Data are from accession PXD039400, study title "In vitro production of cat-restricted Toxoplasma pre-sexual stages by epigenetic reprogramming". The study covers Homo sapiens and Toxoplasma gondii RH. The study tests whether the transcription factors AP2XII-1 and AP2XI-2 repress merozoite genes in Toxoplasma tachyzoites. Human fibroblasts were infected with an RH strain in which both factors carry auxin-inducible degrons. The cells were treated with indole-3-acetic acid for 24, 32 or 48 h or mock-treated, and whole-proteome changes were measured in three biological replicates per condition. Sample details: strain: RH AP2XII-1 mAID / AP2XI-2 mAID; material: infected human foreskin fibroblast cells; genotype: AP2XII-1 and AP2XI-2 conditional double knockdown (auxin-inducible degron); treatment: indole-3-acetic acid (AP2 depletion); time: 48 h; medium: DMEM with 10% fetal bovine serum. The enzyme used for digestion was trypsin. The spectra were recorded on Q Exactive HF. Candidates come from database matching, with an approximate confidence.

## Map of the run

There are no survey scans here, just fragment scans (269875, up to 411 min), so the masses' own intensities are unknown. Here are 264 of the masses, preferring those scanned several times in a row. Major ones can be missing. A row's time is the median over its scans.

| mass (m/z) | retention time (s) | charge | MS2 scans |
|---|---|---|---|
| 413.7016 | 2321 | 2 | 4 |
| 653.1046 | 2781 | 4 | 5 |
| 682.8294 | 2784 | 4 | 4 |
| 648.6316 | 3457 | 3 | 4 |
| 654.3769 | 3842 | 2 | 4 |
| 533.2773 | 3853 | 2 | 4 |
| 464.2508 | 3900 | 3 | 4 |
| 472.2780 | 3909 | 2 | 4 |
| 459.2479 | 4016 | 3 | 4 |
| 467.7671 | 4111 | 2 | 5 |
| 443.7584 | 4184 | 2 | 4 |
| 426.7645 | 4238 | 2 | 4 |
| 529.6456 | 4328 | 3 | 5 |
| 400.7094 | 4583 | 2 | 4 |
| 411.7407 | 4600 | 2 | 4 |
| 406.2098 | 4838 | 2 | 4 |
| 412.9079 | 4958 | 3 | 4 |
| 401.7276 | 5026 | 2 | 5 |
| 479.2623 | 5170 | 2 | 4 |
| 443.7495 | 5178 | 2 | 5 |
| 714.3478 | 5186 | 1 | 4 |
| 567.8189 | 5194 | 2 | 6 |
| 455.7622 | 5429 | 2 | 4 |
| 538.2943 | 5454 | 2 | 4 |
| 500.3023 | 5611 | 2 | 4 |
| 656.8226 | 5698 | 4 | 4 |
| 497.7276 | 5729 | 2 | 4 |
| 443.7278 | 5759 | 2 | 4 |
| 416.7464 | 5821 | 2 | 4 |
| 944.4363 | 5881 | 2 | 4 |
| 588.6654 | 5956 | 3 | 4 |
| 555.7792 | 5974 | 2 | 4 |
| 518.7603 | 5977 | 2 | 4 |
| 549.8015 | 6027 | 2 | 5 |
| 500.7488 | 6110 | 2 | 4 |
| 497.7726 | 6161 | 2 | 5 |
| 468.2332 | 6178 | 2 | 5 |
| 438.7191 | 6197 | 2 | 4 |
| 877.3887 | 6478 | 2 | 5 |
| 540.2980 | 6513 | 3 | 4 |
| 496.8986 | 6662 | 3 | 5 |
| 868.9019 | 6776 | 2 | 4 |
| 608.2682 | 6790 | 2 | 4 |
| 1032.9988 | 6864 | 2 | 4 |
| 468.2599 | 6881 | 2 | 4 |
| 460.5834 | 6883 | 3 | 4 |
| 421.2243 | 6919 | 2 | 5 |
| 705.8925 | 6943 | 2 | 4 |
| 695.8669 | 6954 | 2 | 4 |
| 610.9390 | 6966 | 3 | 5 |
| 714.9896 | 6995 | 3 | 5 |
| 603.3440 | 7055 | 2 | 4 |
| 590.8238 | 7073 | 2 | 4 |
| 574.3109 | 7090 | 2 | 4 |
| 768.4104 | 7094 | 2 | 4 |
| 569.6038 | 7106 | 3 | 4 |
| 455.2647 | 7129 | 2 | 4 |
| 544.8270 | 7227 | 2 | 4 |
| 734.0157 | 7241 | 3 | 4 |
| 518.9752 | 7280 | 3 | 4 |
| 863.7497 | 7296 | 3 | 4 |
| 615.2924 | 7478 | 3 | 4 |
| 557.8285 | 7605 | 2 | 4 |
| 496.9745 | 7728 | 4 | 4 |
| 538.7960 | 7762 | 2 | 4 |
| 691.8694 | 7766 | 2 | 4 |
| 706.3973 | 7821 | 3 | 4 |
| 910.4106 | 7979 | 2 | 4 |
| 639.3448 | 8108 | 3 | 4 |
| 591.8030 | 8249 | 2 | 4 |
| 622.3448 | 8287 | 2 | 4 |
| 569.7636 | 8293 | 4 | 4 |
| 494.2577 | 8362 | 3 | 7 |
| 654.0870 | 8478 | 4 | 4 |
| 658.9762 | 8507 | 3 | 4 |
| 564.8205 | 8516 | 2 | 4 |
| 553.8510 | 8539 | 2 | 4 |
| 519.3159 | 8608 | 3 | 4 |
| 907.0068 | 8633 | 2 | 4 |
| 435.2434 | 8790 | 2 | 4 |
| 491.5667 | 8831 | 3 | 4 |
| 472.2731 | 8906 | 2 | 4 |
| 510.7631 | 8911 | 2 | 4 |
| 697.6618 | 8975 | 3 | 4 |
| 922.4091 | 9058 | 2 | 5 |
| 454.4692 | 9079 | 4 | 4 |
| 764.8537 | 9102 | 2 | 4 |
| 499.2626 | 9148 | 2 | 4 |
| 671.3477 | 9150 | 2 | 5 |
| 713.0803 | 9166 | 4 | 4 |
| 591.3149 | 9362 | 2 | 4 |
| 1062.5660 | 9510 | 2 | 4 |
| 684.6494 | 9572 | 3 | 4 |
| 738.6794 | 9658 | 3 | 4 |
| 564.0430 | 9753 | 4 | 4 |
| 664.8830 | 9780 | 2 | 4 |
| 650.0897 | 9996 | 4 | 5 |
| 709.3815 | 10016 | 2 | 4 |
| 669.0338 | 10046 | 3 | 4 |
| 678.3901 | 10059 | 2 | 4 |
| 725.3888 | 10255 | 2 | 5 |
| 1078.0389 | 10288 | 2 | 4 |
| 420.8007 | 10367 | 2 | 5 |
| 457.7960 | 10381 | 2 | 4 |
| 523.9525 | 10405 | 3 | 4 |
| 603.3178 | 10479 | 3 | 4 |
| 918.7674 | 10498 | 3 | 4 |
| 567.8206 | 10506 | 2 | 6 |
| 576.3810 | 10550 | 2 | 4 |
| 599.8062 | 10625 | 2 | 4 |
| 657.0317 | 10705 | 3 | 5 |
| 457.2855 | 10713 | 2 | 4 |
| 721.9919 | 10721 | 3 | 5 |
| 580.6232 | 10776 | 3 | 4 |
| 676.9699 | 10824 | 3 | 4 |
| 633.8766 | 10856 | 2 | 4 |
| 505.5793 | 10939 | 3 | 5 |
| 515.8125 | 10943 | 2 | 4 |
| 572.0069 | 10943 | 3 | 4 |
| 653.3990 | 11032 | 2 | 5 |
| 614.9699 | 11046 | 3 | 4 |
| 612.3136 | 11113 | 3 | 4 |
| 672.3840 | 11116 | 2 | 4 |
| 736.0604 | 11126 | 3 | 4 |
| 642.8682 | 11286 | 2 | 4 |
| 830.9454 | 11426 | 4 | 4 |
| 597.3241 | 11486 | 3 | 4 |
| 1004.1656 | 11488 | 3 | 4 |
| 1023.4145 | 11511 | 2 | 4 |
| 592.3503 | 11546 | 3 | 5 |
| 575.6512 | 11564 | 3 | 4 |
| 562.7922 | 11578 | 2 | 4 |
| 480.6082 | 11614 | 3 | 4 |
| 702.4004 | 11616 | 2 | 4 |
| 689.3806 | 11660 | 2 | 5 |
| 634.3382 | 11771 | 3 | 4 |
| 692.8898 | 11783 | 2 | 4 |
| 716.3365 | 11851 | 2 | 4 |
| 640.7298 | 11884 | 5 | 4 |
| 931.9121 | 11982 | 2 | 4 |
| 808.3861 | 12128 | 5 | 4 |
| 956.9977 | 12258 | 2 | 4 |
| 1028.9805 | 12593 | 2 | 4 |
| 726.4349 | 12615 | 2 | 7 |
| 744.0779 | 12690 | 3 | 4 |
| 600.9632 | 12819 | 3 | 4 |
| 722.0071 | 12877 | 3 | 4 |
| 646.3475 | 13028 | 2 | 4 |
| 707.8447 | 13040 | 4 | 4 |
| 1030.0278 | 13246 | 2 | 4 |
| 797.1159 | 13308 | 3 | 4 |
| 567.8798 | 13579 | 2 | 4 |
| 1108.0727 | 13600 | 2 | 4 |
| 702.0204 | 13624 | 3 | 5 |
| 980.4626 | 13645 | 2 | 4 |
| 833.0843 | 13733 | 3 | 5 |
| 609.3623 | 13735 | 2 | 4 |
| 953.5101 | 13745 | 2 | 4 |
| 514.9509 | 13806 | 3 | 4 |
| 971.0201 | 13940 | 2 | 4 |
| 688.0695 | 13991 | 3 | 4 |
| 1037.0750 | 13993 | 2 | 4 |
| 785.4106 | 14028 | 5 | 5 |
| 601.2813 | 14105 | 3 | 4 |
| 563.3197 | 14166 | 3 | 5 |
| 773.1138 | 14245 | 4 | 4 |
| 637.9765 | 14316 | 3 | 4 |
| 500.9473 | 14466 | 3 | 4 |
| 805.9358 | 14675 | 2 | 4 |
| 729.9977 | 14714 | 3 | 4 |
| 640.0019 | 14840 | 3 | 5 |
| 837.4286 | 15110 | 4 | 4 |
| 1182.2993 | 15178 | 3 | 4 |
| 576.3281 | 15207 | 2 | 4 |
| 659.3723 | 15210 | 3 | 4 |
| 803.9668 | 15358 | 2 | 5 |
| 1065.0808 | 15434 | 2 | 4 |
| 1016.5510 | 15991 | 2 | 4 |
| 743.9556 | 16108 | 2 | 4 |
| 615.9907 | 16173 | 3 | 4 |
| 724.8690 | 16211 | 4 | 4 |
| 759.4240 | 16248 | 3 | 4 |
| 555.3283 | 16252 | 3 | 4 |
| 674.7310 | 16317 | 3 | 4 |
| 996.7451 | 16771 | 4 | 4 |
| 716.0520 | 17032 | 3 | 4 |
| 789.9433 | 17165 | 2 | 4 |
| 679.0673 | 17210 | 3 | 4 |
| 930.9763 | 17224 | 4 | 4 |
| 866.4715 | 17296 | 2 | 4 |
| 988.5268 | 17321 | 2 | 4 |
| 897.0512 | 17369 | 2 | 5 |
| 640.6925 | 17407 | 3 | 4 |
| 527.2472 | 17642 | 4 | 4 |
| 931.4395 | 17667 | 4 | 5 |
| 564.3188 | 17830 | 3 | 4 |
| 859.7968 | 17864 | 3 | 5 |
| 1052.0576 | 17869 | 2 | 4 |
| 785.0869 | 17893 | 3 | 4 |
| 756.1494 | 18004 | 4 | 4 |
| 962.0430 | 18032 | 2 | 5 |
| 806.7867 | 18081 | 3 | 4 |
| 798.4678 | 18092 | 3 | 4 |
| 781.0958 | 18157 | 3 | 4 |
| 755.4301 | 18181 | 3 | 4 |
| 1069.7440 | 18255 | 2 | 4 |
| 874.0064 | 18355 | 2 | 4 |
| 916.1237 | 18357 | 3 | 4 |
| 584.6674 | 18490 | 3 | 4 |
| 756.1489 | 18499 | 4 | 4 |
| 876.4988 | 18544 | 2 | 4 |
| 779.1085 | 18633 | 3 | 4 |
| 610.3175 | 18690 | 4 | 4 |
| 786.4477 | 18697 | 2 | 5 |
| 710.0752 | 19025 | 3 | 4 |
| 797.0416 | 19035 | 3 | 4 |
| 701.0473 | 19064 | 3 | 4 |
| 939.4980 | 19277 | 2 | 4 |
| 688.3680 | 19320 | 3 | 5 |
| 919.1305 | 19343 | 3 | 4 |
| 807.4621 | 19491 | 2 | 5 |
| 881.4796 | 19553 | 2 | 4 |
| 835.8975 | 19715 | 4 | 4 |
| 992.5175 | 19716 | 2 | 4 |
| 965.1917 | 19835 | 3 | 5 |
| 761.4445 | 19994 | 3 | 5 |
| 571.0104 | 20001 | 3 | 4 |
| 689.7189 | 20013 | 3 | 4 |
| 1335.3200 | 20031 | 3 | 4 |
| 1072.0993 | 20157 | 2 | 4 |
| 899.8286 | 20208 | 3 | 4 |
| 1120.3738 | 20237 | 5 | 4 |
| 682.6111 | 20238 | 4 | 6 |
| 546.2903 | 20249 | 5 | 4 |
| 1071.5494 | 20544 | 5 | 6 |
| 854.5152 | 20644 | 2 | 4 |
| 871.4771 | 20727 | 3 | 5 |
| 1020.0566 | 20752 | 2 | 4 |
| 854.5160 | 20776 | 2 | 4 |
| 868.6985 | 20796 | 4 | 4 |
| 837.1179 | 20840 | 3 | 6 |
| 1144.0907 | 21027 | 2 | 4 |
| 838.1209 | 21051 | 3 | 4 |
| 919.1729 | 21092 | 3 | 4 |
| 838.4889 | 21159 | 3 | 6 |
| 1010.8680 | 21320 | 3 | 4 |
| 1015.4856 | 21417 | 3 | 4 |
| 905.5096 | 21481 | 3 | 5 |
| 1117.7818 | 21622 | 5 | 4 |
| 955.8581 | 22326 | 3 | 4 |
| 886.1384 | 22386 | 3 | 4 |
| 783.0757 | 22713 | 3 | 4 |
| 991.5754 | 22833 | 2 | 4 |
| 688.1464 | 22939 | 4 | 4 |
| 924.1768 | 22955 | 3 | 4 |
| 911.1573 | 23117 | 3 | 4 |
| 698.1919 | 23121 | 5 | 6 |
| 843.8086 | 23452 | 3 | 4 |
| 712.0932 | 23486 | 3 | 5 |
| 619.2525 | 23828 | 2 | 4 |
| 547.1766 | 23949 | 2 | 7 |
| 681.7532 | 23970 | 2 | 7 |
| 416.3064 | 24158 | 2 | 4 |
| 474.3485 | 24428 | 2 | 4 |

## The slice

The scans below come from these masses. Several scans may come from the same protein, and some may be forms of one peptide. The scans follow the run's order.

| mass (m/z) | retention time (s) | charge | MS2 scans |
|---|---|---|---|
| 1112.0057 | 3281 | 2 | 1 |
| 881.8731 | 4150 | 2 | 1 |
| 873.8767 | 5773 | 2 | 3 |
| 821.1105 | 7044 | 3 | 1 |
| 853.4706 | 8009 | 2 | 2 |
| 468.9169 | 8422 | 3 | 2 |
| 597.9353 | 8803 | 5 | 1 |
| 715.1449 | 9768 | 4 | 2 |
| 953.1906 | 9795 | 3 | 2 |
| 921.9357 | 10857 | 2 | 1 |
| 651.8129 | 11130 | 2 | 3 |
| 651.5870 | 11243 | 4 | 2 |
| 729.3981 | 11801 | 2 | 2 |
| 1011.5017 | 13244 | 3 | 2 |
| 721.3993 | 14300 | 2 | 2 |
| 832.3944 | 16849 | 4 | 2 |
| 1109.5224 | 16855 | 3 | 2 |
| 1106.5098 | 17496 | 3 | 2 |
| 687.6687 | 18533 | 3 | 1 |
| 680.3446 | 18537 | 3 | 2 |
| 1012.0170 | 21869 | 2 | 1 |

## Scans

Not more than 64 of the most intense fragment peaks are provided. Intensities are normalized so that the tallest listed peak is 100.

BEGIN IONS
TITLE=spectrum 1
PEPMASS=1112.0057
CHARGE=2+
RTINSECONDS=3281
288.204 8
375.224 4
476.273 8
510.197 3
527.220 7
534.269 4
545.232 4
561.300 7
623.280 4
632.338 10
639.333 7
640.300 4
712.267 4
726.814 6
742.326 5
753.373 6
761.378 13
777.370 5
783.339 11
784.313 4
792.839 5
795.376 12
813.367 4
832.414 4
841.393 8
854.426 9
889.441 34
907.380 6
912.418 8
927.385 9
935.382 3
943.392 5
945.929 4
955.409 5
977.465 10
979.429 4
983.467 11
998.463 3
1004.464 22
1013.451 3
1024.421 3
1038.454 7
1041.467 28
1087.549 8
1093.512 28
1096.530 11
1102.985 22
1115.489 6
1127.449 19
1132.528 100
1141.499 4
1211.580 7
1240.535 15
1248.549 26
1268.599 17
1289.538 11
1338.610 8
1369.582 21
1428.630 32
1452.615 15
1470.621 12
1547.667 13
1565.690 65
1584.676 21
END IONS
Putative peptide: NNSQTIHC(cam)GDIETNYTVEK
Confidence: very strong, 99%
Lower-ranked matches: none found
Protein: FAD Malate-dehydrogenase (MDH-FAD) (TGRH88_013340, A0A7J6KCX7, Toxoplasma gondii)
Peak assignments:
375.224: y3
476.273: y4
527.220: b5-H2O
545.232: b5
639.333: y5
640.300: b6-H2O
726.814: b13-H2O++
753.373: y6
777.370: b7-H2O
783.339: y13++
792.839: b14++
795.376: b7
854.426: y7
945.929: y16-NH3++
955.409: b8
983.467: y8
1102.985: precursor-H2O++
1127.449: b10
1211.580: y10
1240.535: b11
1268.599: y11
1369.582: b12
1428.630: y12
1452.615: b13-H2O
1470.621: b13
1547.667: y13-H2O
1565.690: y13
1584.676: b14

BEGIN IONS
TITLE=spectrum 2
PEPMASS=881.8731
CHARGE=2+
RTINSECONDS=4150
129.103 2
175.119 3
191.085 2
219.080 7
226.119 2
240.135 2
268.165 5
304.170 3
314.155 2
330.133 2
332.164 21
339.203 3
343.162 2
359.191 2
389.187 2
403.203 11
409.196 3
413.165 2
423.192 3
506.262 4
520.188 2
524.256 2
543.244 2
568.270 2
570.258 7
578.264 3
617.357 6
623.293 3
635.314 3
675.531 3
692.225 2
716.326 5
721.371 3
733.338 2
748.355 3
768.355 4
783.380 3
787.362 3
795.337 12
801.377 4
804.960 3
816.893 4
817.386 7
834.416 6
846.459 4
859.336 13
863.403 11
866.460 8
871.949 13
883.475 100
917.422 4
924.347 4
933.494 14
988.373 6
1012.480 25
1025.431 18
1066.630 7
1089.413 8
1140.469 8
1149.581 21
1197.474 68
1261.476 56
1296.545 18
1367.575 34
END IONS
Putative peptide: M(ox)ALAVGDTEC(cam)EFM(ox)EK
Confidence: very strong, 99%
Lower-ranked matches: none found
Protein: FAD Malate-dehydrogenase (MDH-FAD) (TGRH88_013340, A0A7J6KCX7, Toxoplasma gondii)
Peak assignments:
129.103: y1-H2O
191.085: a2
219.080: b2
268.165: b3-CH4SO
304.170: a3
314.155: b3-H2O
332.164: b3
339.203: b4-CH4SO
343.162: int(AVGD)
359.191: y3-CH4SO
403.203: b4
423.192: y3
506.262: y4-CH4SO
570.258: y4
795.337: y6-CH4SO
859.336: y6
988.373: y7
1025.431: y8-CH4SO
1089.413: y8
1197.474: y10-CH4SO
1261.476: y10
1296.545: y11-CH4SO
1367.575: y12-CH4SO

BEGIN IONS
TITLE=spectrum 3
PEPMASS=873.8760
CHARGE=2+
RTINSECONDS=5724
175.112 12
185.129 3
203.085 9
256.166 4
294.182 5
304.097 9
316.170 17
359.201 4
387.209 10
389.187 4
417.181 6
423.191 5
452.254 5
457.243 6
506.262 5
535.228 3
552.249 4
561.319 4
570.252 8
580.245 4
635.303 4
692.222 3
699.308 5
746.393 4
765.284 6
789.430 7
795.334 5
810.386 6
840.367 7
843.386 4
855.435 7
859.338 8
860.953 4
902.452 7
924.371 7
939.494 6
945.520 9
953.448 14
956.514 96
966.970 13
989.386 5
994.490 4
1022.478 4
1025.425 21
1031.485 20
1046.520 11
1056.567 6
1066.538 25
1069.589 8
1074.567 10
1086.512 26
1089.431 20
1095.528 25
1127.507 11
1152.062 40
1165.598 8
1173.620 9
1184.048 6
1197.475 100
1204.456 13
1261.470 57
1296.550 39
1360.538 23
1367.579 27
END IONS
Against scan 2, this peptide measures about 15.99 Da lighter. The peaks in common include scan 2's y3, y4, y6, y8 and y10. Moved by the same mass: that scan's b2 to 203.085, b3 to 316.170, b4 to 387.209.
Putative peptide: MALAVGDTEC(cam)EFM(ox)EK
Confidence: very strong, 99%
Lower-ranked matches: none found
Protein: FAD Malate-dehydrogenase (MDH-FAD) (TGRH88_013340, A0A7J6KCX7, Toxoplasma gondii)
Peak assignments:
203.085: b2
256.166: int(ALA)
316.170: b3
387.209: b4
423.191: y3
506.262: y4-CH4SO
552.249: y4-H2O
570.252: y4
635.303: y5-CH4SO
699.308: y5
795.334: y6-CH4SO
859.338: y6
1025.425: y8-CH4SO
1089.431: y8
1197.475: y10-CH4SO
1204.456: y9
1261.470: y10
1296.550: y11-CH4SO
1360.538: y11
1367.579: y12-CH4SO

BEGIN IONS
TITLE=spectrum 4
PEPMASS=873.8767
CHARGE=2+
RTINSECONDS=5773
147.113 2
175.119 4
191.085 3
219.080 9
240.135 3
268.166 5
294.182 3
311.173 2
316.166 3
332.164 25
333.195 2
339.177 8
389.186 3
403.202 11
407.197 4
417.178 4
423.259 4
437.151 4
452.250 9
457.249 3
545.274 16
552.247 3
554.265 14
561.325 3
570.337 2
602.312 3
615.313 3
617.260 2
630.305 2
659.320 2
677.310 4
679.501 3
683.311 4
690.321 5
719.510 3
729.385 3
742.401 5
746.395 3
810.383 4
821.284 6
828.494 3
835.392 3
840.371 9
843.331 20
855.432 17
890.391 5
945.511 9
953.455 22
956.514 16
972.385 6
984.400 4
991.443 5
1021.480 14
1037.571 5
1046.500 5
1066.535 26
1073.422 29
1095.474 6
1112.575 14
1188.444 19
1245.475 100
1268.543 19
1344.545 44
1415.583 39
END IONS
Compared with scan 2, the neutral mass is about 15.99 Da lighter. The peaks in common include scan 2's b2, b3 and b4. Moved by the same mass: scan 2's y3 to 407.197, y4 to 554.265, y6 to 843.331, y7 to 972.385, y8 to 1073.422.
Putative peptide: M(ox)ALAVGDTEC(cam)EFMEK
Confidence: very strong, 99%
Lower-ranked matches: none found
Protein: FAD Malate-dehydrogenase (MDH-FAD) (TGRH88_013340, A0A7J6KCX7, Toxoplasma gondii)
Peak assignments:
147.113: y1
191.085: a2
219.080: b2
268.166: b3-CH4SO
332.164: b3
389.186: y3-H2O
403.202: b4
407.197: y3
437.151: int(C(cam)EF)
554.265: y4
683.311: y5
843.331: y6
972.385: y7
1073.422: y8
1188.444: y9
1245.475: y10
1344.545: y11
1415.583: y12

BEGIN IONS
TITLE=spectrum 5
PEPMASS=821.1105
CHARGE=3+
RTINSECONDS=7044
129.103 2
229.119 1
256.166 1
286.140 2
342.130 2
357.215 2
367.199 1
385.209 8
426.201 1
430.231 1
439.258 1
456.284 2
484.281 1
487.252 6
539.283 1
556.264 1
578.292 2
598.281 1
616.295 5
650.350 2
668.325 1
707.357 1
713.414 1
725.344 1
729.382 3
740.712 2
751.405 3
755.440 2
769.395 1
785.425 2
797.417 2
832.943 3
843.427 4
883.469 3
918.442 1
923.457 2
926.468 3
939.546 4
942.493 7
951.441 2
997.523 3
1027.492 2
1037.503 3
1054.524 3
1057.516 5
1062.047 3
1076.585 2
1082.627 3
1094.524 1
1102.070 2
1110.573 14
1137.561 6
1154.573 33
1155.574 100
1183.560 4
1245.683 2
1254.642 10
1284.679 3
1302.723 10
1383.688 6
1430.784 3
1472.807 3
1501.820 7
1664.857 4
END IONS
Putative peptide: IKPEDLTYAQGYGGVRPQLIDK
Confidence: very strong, 99%
Lower-ranked matches: none found
Protein: FAD Malate-dehydrogenase (MDH-FAD) (TGRH88_013340, A0A7J6KCX7, Toxoplasma gondii)
Peak assignments:
129.103: y1-H2O
342.130: int(PED)
357.215: y6++
556.264: int(PEDLT)
713.414: y6
740.712: y20+++
751.405: y14++
832.943: y15++
883.469: y16++
942.493: b8-H2O
997.523: y18++
1062.047: y19++
1082.627: y10
1102.070: y20-NH3++
1110.573: y20++
1245.683: y11
1302.723: y12
1430.784: y13
1501.820: y14

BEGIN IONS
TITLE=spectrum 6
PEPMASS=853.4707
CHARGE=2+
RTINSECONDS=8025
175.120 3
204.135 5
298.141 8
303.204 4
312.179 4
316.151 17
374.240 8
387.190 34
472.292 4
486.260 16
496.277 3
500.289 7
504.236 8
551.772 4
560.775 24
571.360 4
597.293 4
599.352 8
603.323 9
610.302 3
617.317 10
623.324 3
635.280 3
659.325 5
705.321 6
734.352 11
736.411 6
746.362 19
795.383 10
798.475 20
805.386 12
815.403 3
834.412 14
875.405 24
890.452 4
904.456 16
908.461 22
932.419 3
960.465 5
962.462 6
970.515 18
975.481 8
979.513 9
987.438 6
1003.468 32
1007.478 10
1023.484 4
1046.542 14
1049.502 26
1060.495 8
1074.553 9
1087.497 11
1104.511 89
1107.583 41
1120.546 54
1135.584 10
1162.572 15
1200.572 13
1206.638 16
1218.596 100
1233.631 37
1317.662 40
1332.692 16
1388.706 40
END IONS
Putative peptide: LPFAAVHGDPDLVAVGK
Confidence: very strong, 99%
Lower-ranked matches: none found
Protein: FAD Malate-dehydrogenase (MDH-FAD) (TGRH88_013340, A0A7J6KCX7, Toxoplasma gondii)
Peak assignments:
204.135: y2
303.204: y3
374.240: y4
472.292: a5
496.277: int(PDLVA)
500.289: b5
551.772: b11-H2O++
560.775: b11++
571.360: a6
599.352: b6
617.317: b12++
736.411: b7
798.475: y8
890.452: b9-H2O
908.461: b9
970.515: y10
1107.583: y11
1120.546: b11
1206.638: y12
1233.631: b12
1332.692: b13

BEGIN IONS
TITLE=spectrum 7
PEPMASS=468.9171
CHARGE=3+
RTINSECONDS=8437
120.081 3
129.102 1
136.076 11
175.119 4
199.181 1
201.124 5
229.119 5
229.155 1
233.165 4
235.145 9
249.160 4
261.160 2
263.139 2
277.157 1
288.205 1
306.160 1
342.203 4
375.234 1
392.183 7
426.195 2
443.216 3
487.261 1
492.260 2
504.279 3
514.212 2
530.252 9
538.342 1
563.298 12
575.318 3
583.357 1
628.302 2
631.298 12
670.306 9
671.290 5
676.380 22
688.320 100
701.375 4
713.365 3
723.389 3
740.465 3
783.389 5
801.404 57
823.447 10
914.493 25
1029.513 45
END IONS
Putative peptide: VYLDLLGTSHMR
Confidence: very strong, 99%
Lower-ranked matches: none found
Protein: FAD Malate-dehydrogenase (MDH-FAD) (TGRH88_013340, A0A7J6KCX7, Toxoplasma gondii)
Peak assignments:
136.076: immonium Y
175.119: y1
201.124: int(LD-CO)
229.119: int(LD)
235.145: a2
249.160: int(YL-CO)
263.139: b2
277.157: int(YL)
306.160: y2
342.203: int(LDL)
392.183: int(YLD)
426.195: y3-NH3
443.216: y3
530.252: y4
631.298: y5
670.306: y6-H2O
671.290: y6-NH3
688.320: y6
783.389: y7-H2O
801.404: y7
914.493: y8
1029.513: y9

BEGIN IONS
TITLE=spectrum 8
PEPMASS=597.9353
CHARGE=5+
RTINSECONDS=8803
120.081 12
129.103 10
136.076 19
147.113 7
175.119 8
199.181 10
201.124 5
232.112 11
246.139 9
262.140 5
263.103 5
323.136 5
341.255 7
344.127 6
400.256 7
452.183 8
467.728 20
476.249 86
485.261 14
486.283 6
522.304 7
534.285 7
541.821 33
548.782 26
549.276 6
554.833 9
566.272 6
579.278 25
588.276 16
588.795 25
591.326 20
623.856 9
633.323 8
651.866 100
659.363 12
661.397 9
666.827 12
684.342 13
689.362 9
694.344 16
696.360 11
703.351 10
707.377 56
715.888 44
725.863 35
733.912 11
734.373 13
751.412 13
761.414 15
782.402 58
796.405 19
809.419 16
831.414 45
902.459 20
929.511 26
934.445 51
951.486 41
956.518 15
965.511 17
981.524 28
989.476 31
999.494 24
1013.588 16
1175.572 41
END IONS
Putative peptide: KIVPSIKPEDLTYAQGYGGVRPQLIDK
Confidence: strong, 90%
Lower-ranked matches: none found
Protein: FAD Malate-dehydrogenase (MDH-FAD) (TGRH88_013340, A0A7J6KCX7, Toxoplasma gondii)
Peak assignments:
129.103: y1-H2O
136.076: immonium Y
147.113: y1
262.140: y2
341.255: b3
541.821: y10++
651.866: y12++
661.397: b12++
707.377: y13-NH3++
715.888: y13++
733.912: b13-H2O++
751.412: y14++

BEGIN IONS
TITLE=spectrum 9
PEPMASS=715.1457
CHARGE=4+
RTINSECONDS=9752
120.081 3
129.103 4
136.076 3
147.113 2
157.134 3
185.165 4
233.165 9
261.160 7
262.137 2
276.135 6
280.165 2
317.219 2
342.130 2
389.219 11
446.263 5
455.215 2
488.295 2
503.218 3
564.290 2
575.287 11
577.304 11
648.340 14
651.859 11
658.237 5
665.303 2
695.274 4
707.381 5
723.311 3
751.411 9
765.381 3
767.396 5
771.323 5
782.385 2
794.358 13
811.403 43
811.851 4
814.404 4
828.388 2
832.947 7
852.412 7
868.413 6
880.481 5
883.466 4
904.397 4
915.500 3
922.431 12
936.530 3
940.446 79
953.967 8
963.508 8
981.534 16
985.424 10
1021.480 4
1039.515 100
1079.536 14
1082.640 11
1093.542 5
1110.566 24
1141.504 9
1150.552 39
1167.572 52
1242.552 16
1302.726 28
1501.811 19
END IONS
Against scan 8, this peptide measures about 128.09 Da lighter. Recurring here: that scan's y1, y2, y12++ and y14++.
Putative peptide: IVPSIKPEDLTYAQGYGGVRPQLIDK
Confidence: strong, 90%
Lower-ranked matches: none found
Protein: FAD Malate-dehydrogenase (MDH-FAD) (TGRH88_013340, A0A7J6KCX7, Toxoplasma gondii)
Peak assignments:
129.103: y1-H2O
136.076: immonium Y
147.113: y1
185.165: a2
262.137: y2
651.859: y12++
707.381: y13-NH3++
751.411: y14++
832.947: y15++
883.466: y16++
915.500: y25+++
1082.640: y10
1110.566: y20++
1302.726: y12
1501.811: y14

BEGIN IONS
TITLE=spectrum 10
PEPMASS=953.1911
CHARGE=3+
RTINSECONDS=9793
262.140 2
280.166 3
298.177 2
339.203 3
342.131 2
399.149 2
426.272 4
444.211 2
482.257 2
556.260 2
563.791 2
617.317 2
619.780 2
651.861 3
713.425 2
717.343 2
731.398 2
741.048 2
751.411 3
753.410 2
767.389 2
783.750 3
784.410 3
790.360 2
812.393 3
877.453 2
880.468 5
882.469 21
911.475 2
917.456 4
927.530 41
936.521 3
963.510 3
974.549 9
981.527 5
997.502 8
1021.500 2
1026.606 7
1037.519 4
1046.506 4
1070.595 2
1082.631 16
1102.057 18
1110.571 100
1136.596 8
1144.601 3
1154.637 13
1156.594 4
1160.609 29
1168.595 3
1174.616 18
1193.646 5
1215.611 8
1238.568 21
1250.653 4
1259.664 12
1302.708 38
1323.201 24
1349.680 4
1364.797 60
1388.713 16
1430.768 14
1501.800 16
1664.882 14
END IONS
The same neutral mass as scan 9, in a different charge state. The peaks in common include that scan's y2, y10, y12, y12++, y14, y14++ and y20++.
Putative peptide: IVPSIKPEDLTYAQGYGGVRPQLIDK
Confidence: strong, 90%
Lower-ranked matches: none found
Protein: FAD Malate-dehydrogenase (MDH-FAD) (TGRH88_013340, A0A7J6KCX7, Toxoplasma gondii)
Peak assignments:
262.140: y2
280.166: int(PSI-H2O)
298.177: int(PSI)
339.203: int(PQL)
342.131: int(PED)
426.272: int(PSIK)
556.260: int(PEDLT)
651.861: y12++
713.425: y6
751.411: y14++
882.469: y24+++
1082.631: y10
1102.057: y20-NH3++
1110.571: y20++
1174.616: y21++
1302.708: y12
1323.201: y24++
1430.768: y13
1501.800: y14
1664.882: y15

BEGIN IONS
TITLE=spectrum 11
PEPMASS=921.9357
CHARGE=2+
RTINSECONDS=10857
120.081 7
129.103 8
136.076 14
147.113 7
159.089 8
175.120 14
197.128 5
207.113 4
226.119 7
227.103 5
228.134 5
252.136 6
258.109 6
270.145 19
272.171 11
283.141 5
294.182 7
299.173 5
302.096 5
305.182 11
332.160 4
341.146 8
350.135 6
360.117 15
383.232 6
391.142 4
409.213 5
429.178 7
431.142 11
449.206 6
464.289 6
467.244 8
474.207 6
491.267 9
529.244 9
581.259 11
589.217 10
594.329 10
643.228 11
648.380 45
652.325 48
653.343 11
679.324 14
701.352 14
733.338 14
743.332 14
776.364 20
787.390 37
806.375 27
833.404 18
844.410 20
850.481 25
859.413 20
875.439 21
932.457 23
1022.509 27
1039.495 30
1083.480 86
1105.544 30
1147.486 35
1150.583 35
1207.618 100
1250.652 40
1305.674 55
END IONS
Putative peptide: unknown

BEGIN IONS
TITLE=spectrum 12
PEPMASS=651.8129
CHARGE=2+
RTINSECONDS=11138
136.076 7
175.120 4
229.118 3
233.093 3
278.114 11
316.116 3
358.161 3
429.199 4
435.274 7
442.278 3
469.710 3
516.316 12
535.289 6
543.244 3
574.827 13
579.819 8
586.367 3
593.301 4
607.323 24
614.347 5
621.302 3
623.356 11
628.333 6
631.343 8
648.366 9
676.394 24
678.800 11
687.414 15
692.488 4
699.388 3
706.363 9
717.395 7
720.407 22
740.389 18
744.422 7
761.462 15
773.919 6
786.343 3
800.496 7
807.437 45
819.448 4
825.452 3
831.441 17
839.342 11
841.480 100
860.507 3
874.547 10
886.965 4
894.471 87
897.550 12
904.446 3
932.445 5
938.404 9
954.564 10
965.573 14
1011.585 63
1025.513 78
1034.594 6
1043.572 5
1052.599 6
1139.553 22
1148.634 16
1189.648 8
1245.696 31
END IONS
Putative peptide: YNMSSIGDFLR
Confidence: very strong, 99%
Lower-ranked matches: none found
Protein: FAD Malate-dehydrogenase (MDH-FAD) (TGRH88_013340, A0A7J6KCX7, Toxoplasma gondii)
Peak assignments:
136.076: immonium Y
175.120: y1
278.114: b2
435.274: y3
607.323: y5
720.407: y6
807.437: y7
894.471: y8
1025.513: y9
1139.553: y10
Probably co-isolated: GTEDITSPHGIPLDLLDR, 3+, precursor 650.34. Ions: y4 516.316, y5 631.343, y7 841.480, y8 954.564, y9 1011.585, y11 1245.696

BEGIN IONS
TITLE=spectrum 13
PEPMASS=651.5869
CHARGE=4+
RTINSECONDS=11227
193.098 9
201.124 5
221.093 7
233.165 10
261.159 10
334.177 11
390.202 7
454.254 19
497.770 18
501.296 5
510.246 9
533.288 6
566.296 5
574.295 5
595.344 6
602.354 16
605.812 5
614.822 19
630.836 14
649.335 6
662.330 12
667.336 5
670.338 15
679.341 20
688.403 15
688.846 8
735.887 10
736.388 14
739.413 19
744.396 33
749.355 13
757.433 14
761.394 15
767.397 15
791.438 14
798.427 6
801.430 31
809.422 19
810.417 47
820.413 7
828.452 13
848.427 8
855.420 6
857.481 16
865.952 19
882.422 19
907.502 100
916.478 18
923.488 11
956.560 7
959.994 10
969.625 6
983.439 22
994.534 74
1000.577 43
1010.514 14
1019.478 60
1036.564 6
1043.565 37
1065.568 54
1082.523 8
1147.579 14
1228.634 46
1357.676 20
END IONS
Putative peptide: QVDIQTSTELLDLKHDGDTFSIK
Confidence: very strong, 99%
Lower-ranked matches: none found
Protein: FAD Malate-dehydrogenase (MDH-FAD) (TGRH88_013340, A0A7J6KCX7, Toxoplasma gondii)
Peak assignments:
510.246: y9++
566.296: b5-H2O
574.295: y10++
595.344: y5
630.836: y11++
667.336: b6-H2O
670.338: b18+++
679.341: y12-H2O++
735.887: y13-H2O++
736.388: y13-NH3++
767.397: y7
801.430: y14++
855.420: b8-H2O
865.952: y15++
882.422: y8
916.478: y16++
959.994: y17++
1010.514: y18++
1019.478: y9
1147.579: y10
1228.634: b11
1357.676: y12-H2O

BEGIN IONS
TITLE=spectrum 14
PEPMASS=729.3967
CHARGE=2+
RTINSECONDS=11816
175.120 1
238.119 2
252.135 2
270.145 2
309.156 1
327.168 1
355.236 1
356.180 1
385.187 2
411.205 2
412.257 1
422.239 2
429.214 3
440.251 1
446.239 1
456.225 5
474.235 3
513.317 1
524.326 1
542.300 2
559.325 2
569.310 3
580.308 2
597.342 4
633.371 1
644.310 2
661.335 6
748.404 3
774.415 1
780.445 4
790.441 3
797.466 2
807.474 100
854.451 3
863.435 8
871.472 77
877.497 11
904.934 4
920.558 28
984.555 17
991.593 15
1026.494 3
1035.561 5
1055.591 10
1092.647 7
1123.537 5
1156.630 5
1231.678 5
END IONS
Putative peptide: FGPTALPLPM(ox)LER
Confidence: very strong, 99%
Lower-ranked matches: none found
Protein: FAD Malate-dehydrogenase (MDH-FAD) (TGRH88_013340, A0A7J6KCX7, Toxoplasma gondii)
Peak assignments:
175.120: y1
252.135: int(PTA-H2O)
270.145: int(PTA)
327.168: int(GPTA)
385.187: b4-H2O
446.239: a5
456.225: b5-H2O
474.235: b5
569.310: b6-H2O
644.310: y5-NH3
661.335: y5
774.415: y6
797.466: b8
807.474: y7-CH4SO
854.451: y7-NH3
871.472: y7
920.558: y8-CH4SO
984.555: y8
991.593: y9-CH4SO
1055.591: y9
1092.647: y10-CH4SO
1156.630: y10

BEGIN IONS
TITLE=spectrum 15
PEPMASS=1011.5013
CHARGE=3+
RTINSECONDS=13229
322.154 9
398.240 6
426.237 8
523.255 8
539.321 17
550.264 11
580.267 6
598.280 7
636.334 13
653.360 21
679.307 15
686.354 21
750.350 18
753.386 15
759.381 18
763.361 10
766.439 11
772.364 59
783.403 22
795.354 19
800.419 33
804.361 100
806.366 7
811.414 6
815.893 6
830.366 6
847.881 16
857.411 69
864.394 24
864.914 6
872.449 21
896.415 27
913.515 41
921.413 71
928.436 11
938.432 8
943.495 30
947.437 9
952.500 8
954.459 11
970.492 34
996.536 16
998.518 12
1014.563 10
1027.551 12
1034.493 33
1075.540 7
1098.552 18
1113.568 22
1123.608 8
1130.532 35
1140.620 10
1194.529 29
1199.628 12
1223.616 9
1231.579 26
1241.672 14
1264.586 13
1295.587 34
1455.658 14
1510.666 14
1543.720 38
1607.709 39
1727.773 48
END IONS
Putative peptide: INPGTGIIFNITPSPGGTTC(cam)LGNAELDM(ox)R
Confidence: very strong, 99%
Lower-ranked matches: none found
Protein: FAD Malate-dehydrogenase (MDH-FAD) (TGRH88_013340, A0A7J6KCX7, Toxoplasma gondii)
Peak assignments:
322.154: y2
426.237: int(NITP)
523.255: b6-NH3
539.321: int(PGTGII)
550.264: y4
636.334: b7-NH3
653.360: b7
679.307: y5
750.350: y6
766.439: b8
772.364: y15-CH4SO++
795.354: y15-H2O++
804.361: y15++
847.881: y16++
857.411: y8-CH4SO
864.394: y7
896.415: y17++
913.515: b9
921.413: y8
938.432: y18-NH3++
970.492: y9-CH4SO
1027.551: b10
1034.493: y9
1123.608: b11-NH3
1130.532: y10-CH4SO
1140.620: b11
1194.529: y10
1231.579: y11-CH4SO
1241.672: b12
1295.587: y11
1510.666: y14
1543.720: y15-CH4SO
1607.709: y15

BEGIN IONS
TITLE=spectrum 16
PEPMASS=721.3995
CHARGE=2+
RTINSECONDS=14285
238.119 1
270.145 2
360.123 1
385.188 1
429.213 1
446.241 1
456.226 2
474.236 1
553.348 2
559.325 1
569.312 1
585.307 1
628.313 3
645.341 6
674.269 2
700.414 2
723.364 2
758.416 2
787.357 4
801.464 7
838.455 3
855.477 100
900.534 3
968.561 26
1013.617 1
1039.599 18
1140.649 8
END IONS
Compared with scan 14, the neutral mass is about 15.99 Da lighter. Recurring here: scan 14's b5. Moved by the same mass: scan 14's y5 to 645.341, y7 to 855.477, y8 to 968.561, y9 to 1039.599, y10 to 1140.649.
Putative peptide: FGPTALPLPMLER
Confidence: very strong, 99%
Lower-ranked matches: none found
Protein: FAD Malate-dehydrogenase (MDH-FAD) (TGRH88_013340, A0A7J6KCX7, Toxoplasma gondii)
Peak assignments:
270.145: int(PTA)
385.188: b4-H2O
446.241: a5
456.226: b5-H2O
474.236: b5
569.312: b6-H2O
628.313: y5-NH3
645.341: y5
838.455: y7-NH3
855.477: y7
968.561: y8
1039.599: y9
1140.649: y10

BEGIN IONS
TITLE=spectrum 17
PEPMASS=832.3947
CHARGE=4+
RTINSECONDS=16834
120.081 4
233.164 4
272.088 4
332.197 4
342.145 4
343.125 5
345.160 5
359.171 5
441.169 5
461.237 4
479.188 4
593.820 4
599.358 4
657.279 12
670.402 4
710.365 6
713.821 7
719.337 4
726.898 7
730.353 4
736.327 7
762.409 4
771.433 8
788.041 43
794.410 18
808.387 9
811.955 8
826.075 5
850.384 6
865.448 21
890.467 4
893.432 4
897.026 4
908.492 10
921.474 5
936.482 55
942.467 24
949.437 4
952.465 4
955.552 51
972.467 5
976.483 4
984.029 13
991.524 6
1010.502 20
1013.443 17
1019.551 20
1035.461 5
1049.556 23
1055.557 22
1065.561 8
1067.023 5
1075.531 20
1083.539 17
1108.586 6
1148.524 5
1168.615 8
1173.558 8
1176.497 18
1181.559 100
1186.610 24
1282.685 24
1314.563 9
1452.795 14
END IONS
Putative peptide: SDSAC(cam)AIFIPDEHSAVNYYHLAASFVDQAK
Confidence: strong, 90%
Lower-ranked matches: none found
Protein: FAD Malate-dehydrogenase (MDH-FAD) (TGRH88_013340, A0A7J6KCX7, Toxoplasma gondii)
Peak assignments:
120.081: immonium F
272.088: b3-H2O
332.197: int(AIF)
343.125: b4-H2O
345.160: int(C(cam)AI)
461.237: y4
479.188: int(PDEH)
593.820: y11++
788.041: y21+++
794.410: y7
865.448: y8
936.482: y9
942.467: y17++
1049.556: y10
1067.023: y19-NH3++
1075.531: y19++
1168.615: y11-H2O
1181.559: y21++
1186.610: y11

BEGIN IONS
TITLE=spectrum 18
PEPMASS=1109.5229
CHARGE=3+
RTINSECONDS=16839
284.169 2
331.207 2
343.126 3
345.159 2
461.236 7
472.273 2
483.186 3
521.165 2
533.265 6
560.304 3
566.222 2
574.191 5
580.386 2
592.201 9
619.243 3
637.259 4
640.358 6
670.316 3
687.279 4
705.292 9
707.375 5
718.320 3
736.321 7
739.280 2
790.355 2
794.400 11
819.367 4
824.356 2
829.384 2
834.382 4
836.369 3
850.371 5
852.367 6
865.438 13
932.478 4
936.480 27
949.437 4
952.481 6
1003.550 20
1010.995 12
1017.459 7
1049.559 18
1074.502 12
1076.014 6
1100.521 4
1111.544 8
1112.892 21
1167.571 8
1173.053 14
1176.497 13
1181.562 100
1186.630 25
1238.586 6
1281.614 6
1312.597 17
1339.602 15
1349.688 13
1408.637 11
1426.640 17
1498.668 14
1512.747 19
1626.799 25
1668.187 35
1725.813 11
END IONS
The same neutral mass as scan 17, at another charge and at about the same time. The peaks in common include scan 17's y4, y7, y8, y9, y10, y11 and y21++.
Putative peptide: SDSAC(cam)AIFIPDEHSAVNYYHLAASFVDQAK
Confidence: very strong, 99%
Lower-ranked matches: none found
Protein: FAD Malate-dehydrogenase (MDH-FAD) (TGRH88_013340, A0A7J6KCX7, Toxoplasma gondii)
Peak assignments:
343.126: b4-H2O
345.159: int(C(cam)AI)
461.236: y4
521.165: b5
560.304: y5
566.222: int(PDEHS)
574.191: b6-H2O
592.201: b6
637.259: int(PDEHSA)
687.279: b7-H2O
705.292: b7
707.375: y6
794.400: y7
852.367: b8
865.438: y8
936.480: y9
1010.995: y18++
1049.559: y10
1173.053: y21-NH3++
1181.562: y21++
1186.630: y11
1349.688: y12
1512.747: y13
1626.799: y14

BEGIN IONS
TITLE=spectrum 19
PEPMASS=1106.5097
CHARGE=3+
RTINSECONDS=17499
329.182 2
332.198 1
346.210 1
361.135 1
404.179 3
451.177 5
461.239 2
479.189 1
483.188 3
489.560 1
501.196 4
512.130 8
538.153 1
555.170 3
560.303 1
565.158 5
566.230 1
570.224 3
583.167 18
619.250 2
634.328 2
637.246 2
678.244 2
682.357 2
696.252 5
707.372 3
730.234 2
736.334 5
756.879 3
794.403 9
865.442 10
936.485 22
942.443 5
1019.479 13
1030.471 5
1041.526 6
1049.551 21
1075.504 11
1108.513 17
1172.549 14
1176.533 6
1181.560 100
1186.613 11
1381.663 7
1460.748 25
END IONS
Compared with scan 18, this peptide measures about 9.04 Da lighter. Recurring here: that scan's y5, y6, y7, y8, y9, y10, y11 and y21++. Moved by the same mass: scan 18's b5 to 512.130, b6 to 583.167, b7 to 696.252.
Putative peptide: SDSAC(triox)AIFIPDEHSAVNYYHLAASFVDQAK
Confidence: strong, 90%
Lower-ranked matches: none found
Protein: FAD Malate-dehydrogenase (MDH-FAD) (TGRH88_013340, A0A7J6KCX7, Toxoplasma gondii)
Peak assignments:
329.182: y3-NH3
332.198: int(AIF)
346.210: y3
361.135: b4
461.239: y4
479.189: int(PDEH)
483.188: int(C(triox)AIF)
512.130: b5
555.170: a6
560.303: y5
565.158: b6-H2O
583.167: b6
678.244: b7-H2O
696.252: b7
707.372: y6
756.879: y13++
794.403: y7
865.442: y8
936.485: y9
1049.551: y10
1075.504: y19++
1172.549: y21-H2O++
1181.560: y21++
1186.613: y11

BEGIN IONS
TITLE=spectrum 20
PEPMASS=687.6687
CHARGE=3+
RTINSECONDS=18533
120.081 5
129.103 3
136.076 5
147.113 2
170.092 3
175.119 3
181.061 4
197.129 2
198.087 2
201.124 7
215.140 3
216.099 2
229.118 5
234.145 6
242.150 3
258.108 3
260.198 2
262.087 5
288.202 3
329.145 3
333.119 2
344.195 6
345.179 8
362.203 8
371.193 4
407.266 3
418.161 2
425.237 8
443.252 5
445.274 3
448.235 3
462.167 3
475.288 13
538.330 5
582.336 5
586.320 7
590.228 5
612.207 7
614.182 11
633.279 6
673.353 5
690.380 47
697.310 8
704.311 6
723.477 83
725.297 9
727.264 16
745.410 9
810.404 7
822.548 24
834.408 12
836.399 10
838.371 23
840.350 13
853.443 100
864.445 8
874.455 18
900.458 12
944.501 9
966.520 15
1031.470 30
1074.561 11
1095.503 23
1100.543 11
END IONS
Putative peptide: NM(ox)AEQIIQEIYSQIQSK and a sodium ion in place of a proton (+21.982 Da), position not fixed by the fragments
Confidence: strong, 90%
Lower-ranked matches: none found
Protein: Transketolase (TKT, P29401, Homo sapiens)
Peak assignments:
129.103: y1-H2O
136.076: immonium Y
147.113: y1
198.087: b2-CH4SO
216.099: int(SQ)
234.145: y2
242.150: int(QI)
258.108: int(QE)
262.087: b2
333.119: b3
344.195: y3-H2O
345.179: y3-NH3
362.203: y3
371.193: int(IQE)
475.288: y4
586.320: y5-NH3
612.207: b5
673.353: y6-NH3
690.380: y6
725.297: b6
838.371: b7
853.443: y7
900.458: y15++
966.520: y8

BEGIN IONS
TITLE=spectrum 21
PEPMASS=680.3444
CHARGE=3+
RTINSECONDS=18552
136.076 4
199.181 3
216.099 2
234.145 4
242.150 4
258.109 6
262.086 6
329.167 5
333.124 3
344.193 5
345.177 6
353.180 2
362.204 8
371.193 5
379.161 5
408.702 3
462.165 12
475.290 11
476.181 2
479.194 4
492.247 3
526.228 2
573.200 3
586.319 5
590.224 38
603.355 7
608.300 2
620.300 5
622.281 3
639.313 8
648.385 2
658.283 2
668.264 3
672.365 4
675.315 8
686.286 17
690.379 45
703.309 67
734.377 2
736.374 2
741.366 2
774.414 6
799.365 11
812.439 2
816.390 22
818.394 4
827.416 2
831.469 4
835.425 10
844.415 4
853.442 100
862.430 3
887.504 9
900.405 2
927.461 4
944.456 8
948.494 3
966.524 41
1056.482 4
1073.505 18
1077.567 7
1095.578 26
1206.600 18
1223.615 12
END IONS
Against scan 20, this peptide measures about 21.97 Da lighter. Shared peaks include that scan's b2, b3, y2, y3, y4, y6, y7 and y8. Moved by the same mass: that scan's b5 to 590.224, b6 to 703.309, b7 to 816.390.
Putative peptide: NM(ox)AEQIIQEIYSQIQSK
Confidence: very strong, 99%
Lower-ranked matches: none found
Protein: Transketolase (TKT, P29401, Homo sapiens)
Peak assignments:
136.076: immonium Y
216.099: int(SQ)
234.145: y2
242.150: int(QI)
258.109: int(EQ)
262.086: b2
333.124: b3
344.193: y3-H2O
345.177: y3-NH3
353.180: int(EQI-H2O)
362.204: y3
371.193: int(EQI)
379.161: int(YSQ)
462.165: b4
475.290: y4
476.181: int(M(ox)AEQ)
492.247: int(IYSQ)
526.228: b5-CH4SO
573.200: b5-NH3
586.319: y5-NH3
590.224: b5
603.355: y5
639.313: b6-CH4SO
672.365: y6-H2O
675.315: a6
686.286: b6-NH3
690.379: y6
703.309: b6
799.365: b7-NH3
816.390: b7
835.425: y7-H2O
853.442: y7
944.456: b8
966.524: y8
1056.482: b9-NH3
1073.505: b9
1077.567: y9-H2O
1095.578: y9
1206.600: y10-NH3
1223.615: y10

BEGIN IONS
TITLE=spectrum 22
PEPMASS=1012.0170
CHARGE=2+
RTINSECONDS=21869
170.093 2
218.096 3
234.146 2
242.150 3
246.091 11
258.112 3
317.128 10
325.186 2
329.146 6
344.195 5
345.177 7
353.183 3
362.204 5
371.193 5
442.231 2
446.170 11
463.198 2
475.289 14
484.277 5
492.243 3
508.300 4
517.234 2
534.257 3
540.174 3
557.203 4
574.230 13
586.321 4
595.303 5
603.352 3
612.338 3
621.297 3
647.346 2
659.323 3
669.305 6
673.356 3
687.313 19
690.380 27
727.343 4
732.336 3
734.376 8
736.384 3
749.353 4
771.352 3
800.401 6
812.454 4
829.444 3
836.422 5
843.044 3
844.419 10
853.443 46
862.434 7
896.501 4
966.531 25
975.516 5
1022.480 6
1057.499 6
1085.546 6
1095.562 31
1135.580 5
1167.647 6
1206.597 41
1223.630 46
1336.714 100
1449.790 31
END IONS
Against scan 21, the neutral mass is about 15.99 Da lighter. Recurring here: that scan's y3, y4, y5, y6, y7, y8, y9 and y10. Moved by the same mass: that scan's b2 to 246.091, b3 to 317.128, b4 to 446.170, b5 to 574.230, b6 to 687.313.
Putative peptide: NMAEQIIQEIYSQIQSK
Confidence: very strong, 99%
Lower-ranked matches: none found
Protein: Transketolase (TKT, P29401, Homo sapiens)
Peak assignments:
218.096: a2
234.146: y2
242.150: int(QI)
246.091: b2
317.128: b3
329.146: int(AEQ)
344.195: y3-H2O
345.177: y3-NH3
353.183: int(EQI-H2O)
362.204: y3
371.193: int(EQI)
442.231: int(AEQI)
446.170: b4
475.289: y4
484.277: int(EQII)
492.243: int(IYSQ)
534.257: int(QEIY)
557.203: b5-NH3
574.230: b5
586.321: y5-NH3
603.352: y5
659.323: a6
669.305: b6-H2O
673.356: y6-NH3
687.313: b6
690.380: y6
800.401: b7
836.422: y7-NH3
853.443: y7
966.531: y8
1057.499: b9
1095.562: y9
1206.597: y10-NH3
1223.630: y10
1336.714: y11
1449.790: y12

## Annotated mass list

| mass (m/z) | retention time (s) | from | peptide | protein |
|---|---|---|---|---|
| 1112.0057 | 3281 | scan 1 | NNSQTIHC(cam)GDIETNYTVEK | FAD Malate-dehydrogenase (MDH-FAD) (A0A7J6KCX7) |
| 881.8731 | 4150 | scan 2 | M(ox)ALAVGDTEC(cam)EFM(ox)EK | FAD Malate-dehydrogenase (MDH-FAD) (A0A7J6KCX7) |
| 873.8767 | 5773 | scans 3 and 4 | MALAVGDTEC(cam)EFM(ox)EK | FAD Malate-dehydrogenase (MDH-FAD) (A0A7J6KCX7) |
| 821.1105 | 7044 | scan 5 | IKPEDLTYAQGYGGVRPQLIDK | FAD Malate-dehydrogenase (MDH-FAD) (A0A7J6KCX7) |
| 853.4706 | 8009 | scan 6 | LPFAAVHGDPDLVAVGK | FAD Malate-dehydrogenase (MDH-FAD) (A0A7J6KCX7) |
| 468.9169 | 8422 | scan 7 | VYLDLLGTSHMR | FAD Malate-dehydrogenase (MDH-FAD) (A0A7J6KCX7) |
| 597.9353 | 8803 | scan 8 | KIVPSIKPEDLTYAQGYGGVRPQLIDK | FAD Malate-dehydrogenase (MDH-FAD) (A0A7J6KCX7) |
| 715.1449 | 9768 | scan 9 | IVPSIKPEDLTYAQGYGGVRPQLIDK | FAD Malate-dehydrogenase (MDH-FAD) (A0A7J6KCX7) |
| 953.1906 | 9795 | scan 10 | IVPSIKPEDLTYAQGYGGVRPQLIDK | FAD Malate-dehydrogenase (MDH-FAD) (A0A7J6KCX7) |
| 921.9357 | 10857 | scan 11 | unknown | - |
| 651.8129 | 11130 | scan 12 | YNMSSIGDFLR | FAD Malate-dehydrogenase (MDH-FAD) (A0A7J6KCX7) |
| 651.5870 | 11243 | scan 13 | QVDIQTSTELLDLKHDGDTFSIK | FAD Malate-dehydrogenase (MDH-FAD) (A0A7J6KCX7) |
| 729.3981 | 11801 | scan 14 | FGPTALPLPM(ox)LER | FAD Malate-dehydrogenase (MDH-FAD) (A0A7J6KCX7) |
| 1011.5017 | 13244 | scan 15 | INPGTGIIFNITPSPGGTTC(cam)LGNAELDM(ox)R | FAD Malate-dehydrogenase (MDH-FAD) (A0A7J6KCX7) |
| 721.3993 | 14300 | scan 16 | FGPTALPLPMLER | FAD Malate-dehydrogenase (MDH-FAD) (A0A7J6KCX7) |
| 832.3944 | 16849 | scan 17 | SDSAC(cam)AIFIPDEHSAVNYYHLAASFVDQAK | FAD Malate-dehydrogenase (MDH-FAD) (A0A7J6KCX7) |
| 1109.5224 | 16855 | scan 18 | SDSAC(cam)AIFIPDEHSAVNYYHLAASFVDQAK | FAD Malate-dehydrogenase (MDH-FAD) (A0A7J6KCX7) |
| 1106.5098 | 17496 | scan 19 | SDSAC(triox)AIFIPDEHSAVNYYHLAASFVDQAK | FAD Malate-dehydrogenase (MDH-FAD) (A0A7J6KCX7) |
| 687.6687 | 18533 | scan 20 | NM(ox)AEQIIQEIYSQIQSK with a sodium ion in place of a proton (+21.982 Da); the site is not settled | TKT |
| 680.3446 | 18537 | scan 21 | NM(ox)AEQIIQEIYSQIQSK | TKT |
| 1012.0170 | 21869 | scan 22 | NMAEQIIQEIYSQIQSK | TKT |

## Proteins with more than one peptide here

- Scans 1, 2, 3, 4, 5, 6, 7, 8, 9, 10, 12, 13, 14, 15, 16, 17, 18 and 19: 12 peptides of FAD Malate-dehydrogenase (MDH-FAD) (TGRH88_013340, A0A7J6KCX7, Toxoplasma gondii). These scans cover residues 147-165, 198-212, 249-278, 285-307, 367-383, 386-409, 420-431, 456-482 and 494-522 of its 550 residues.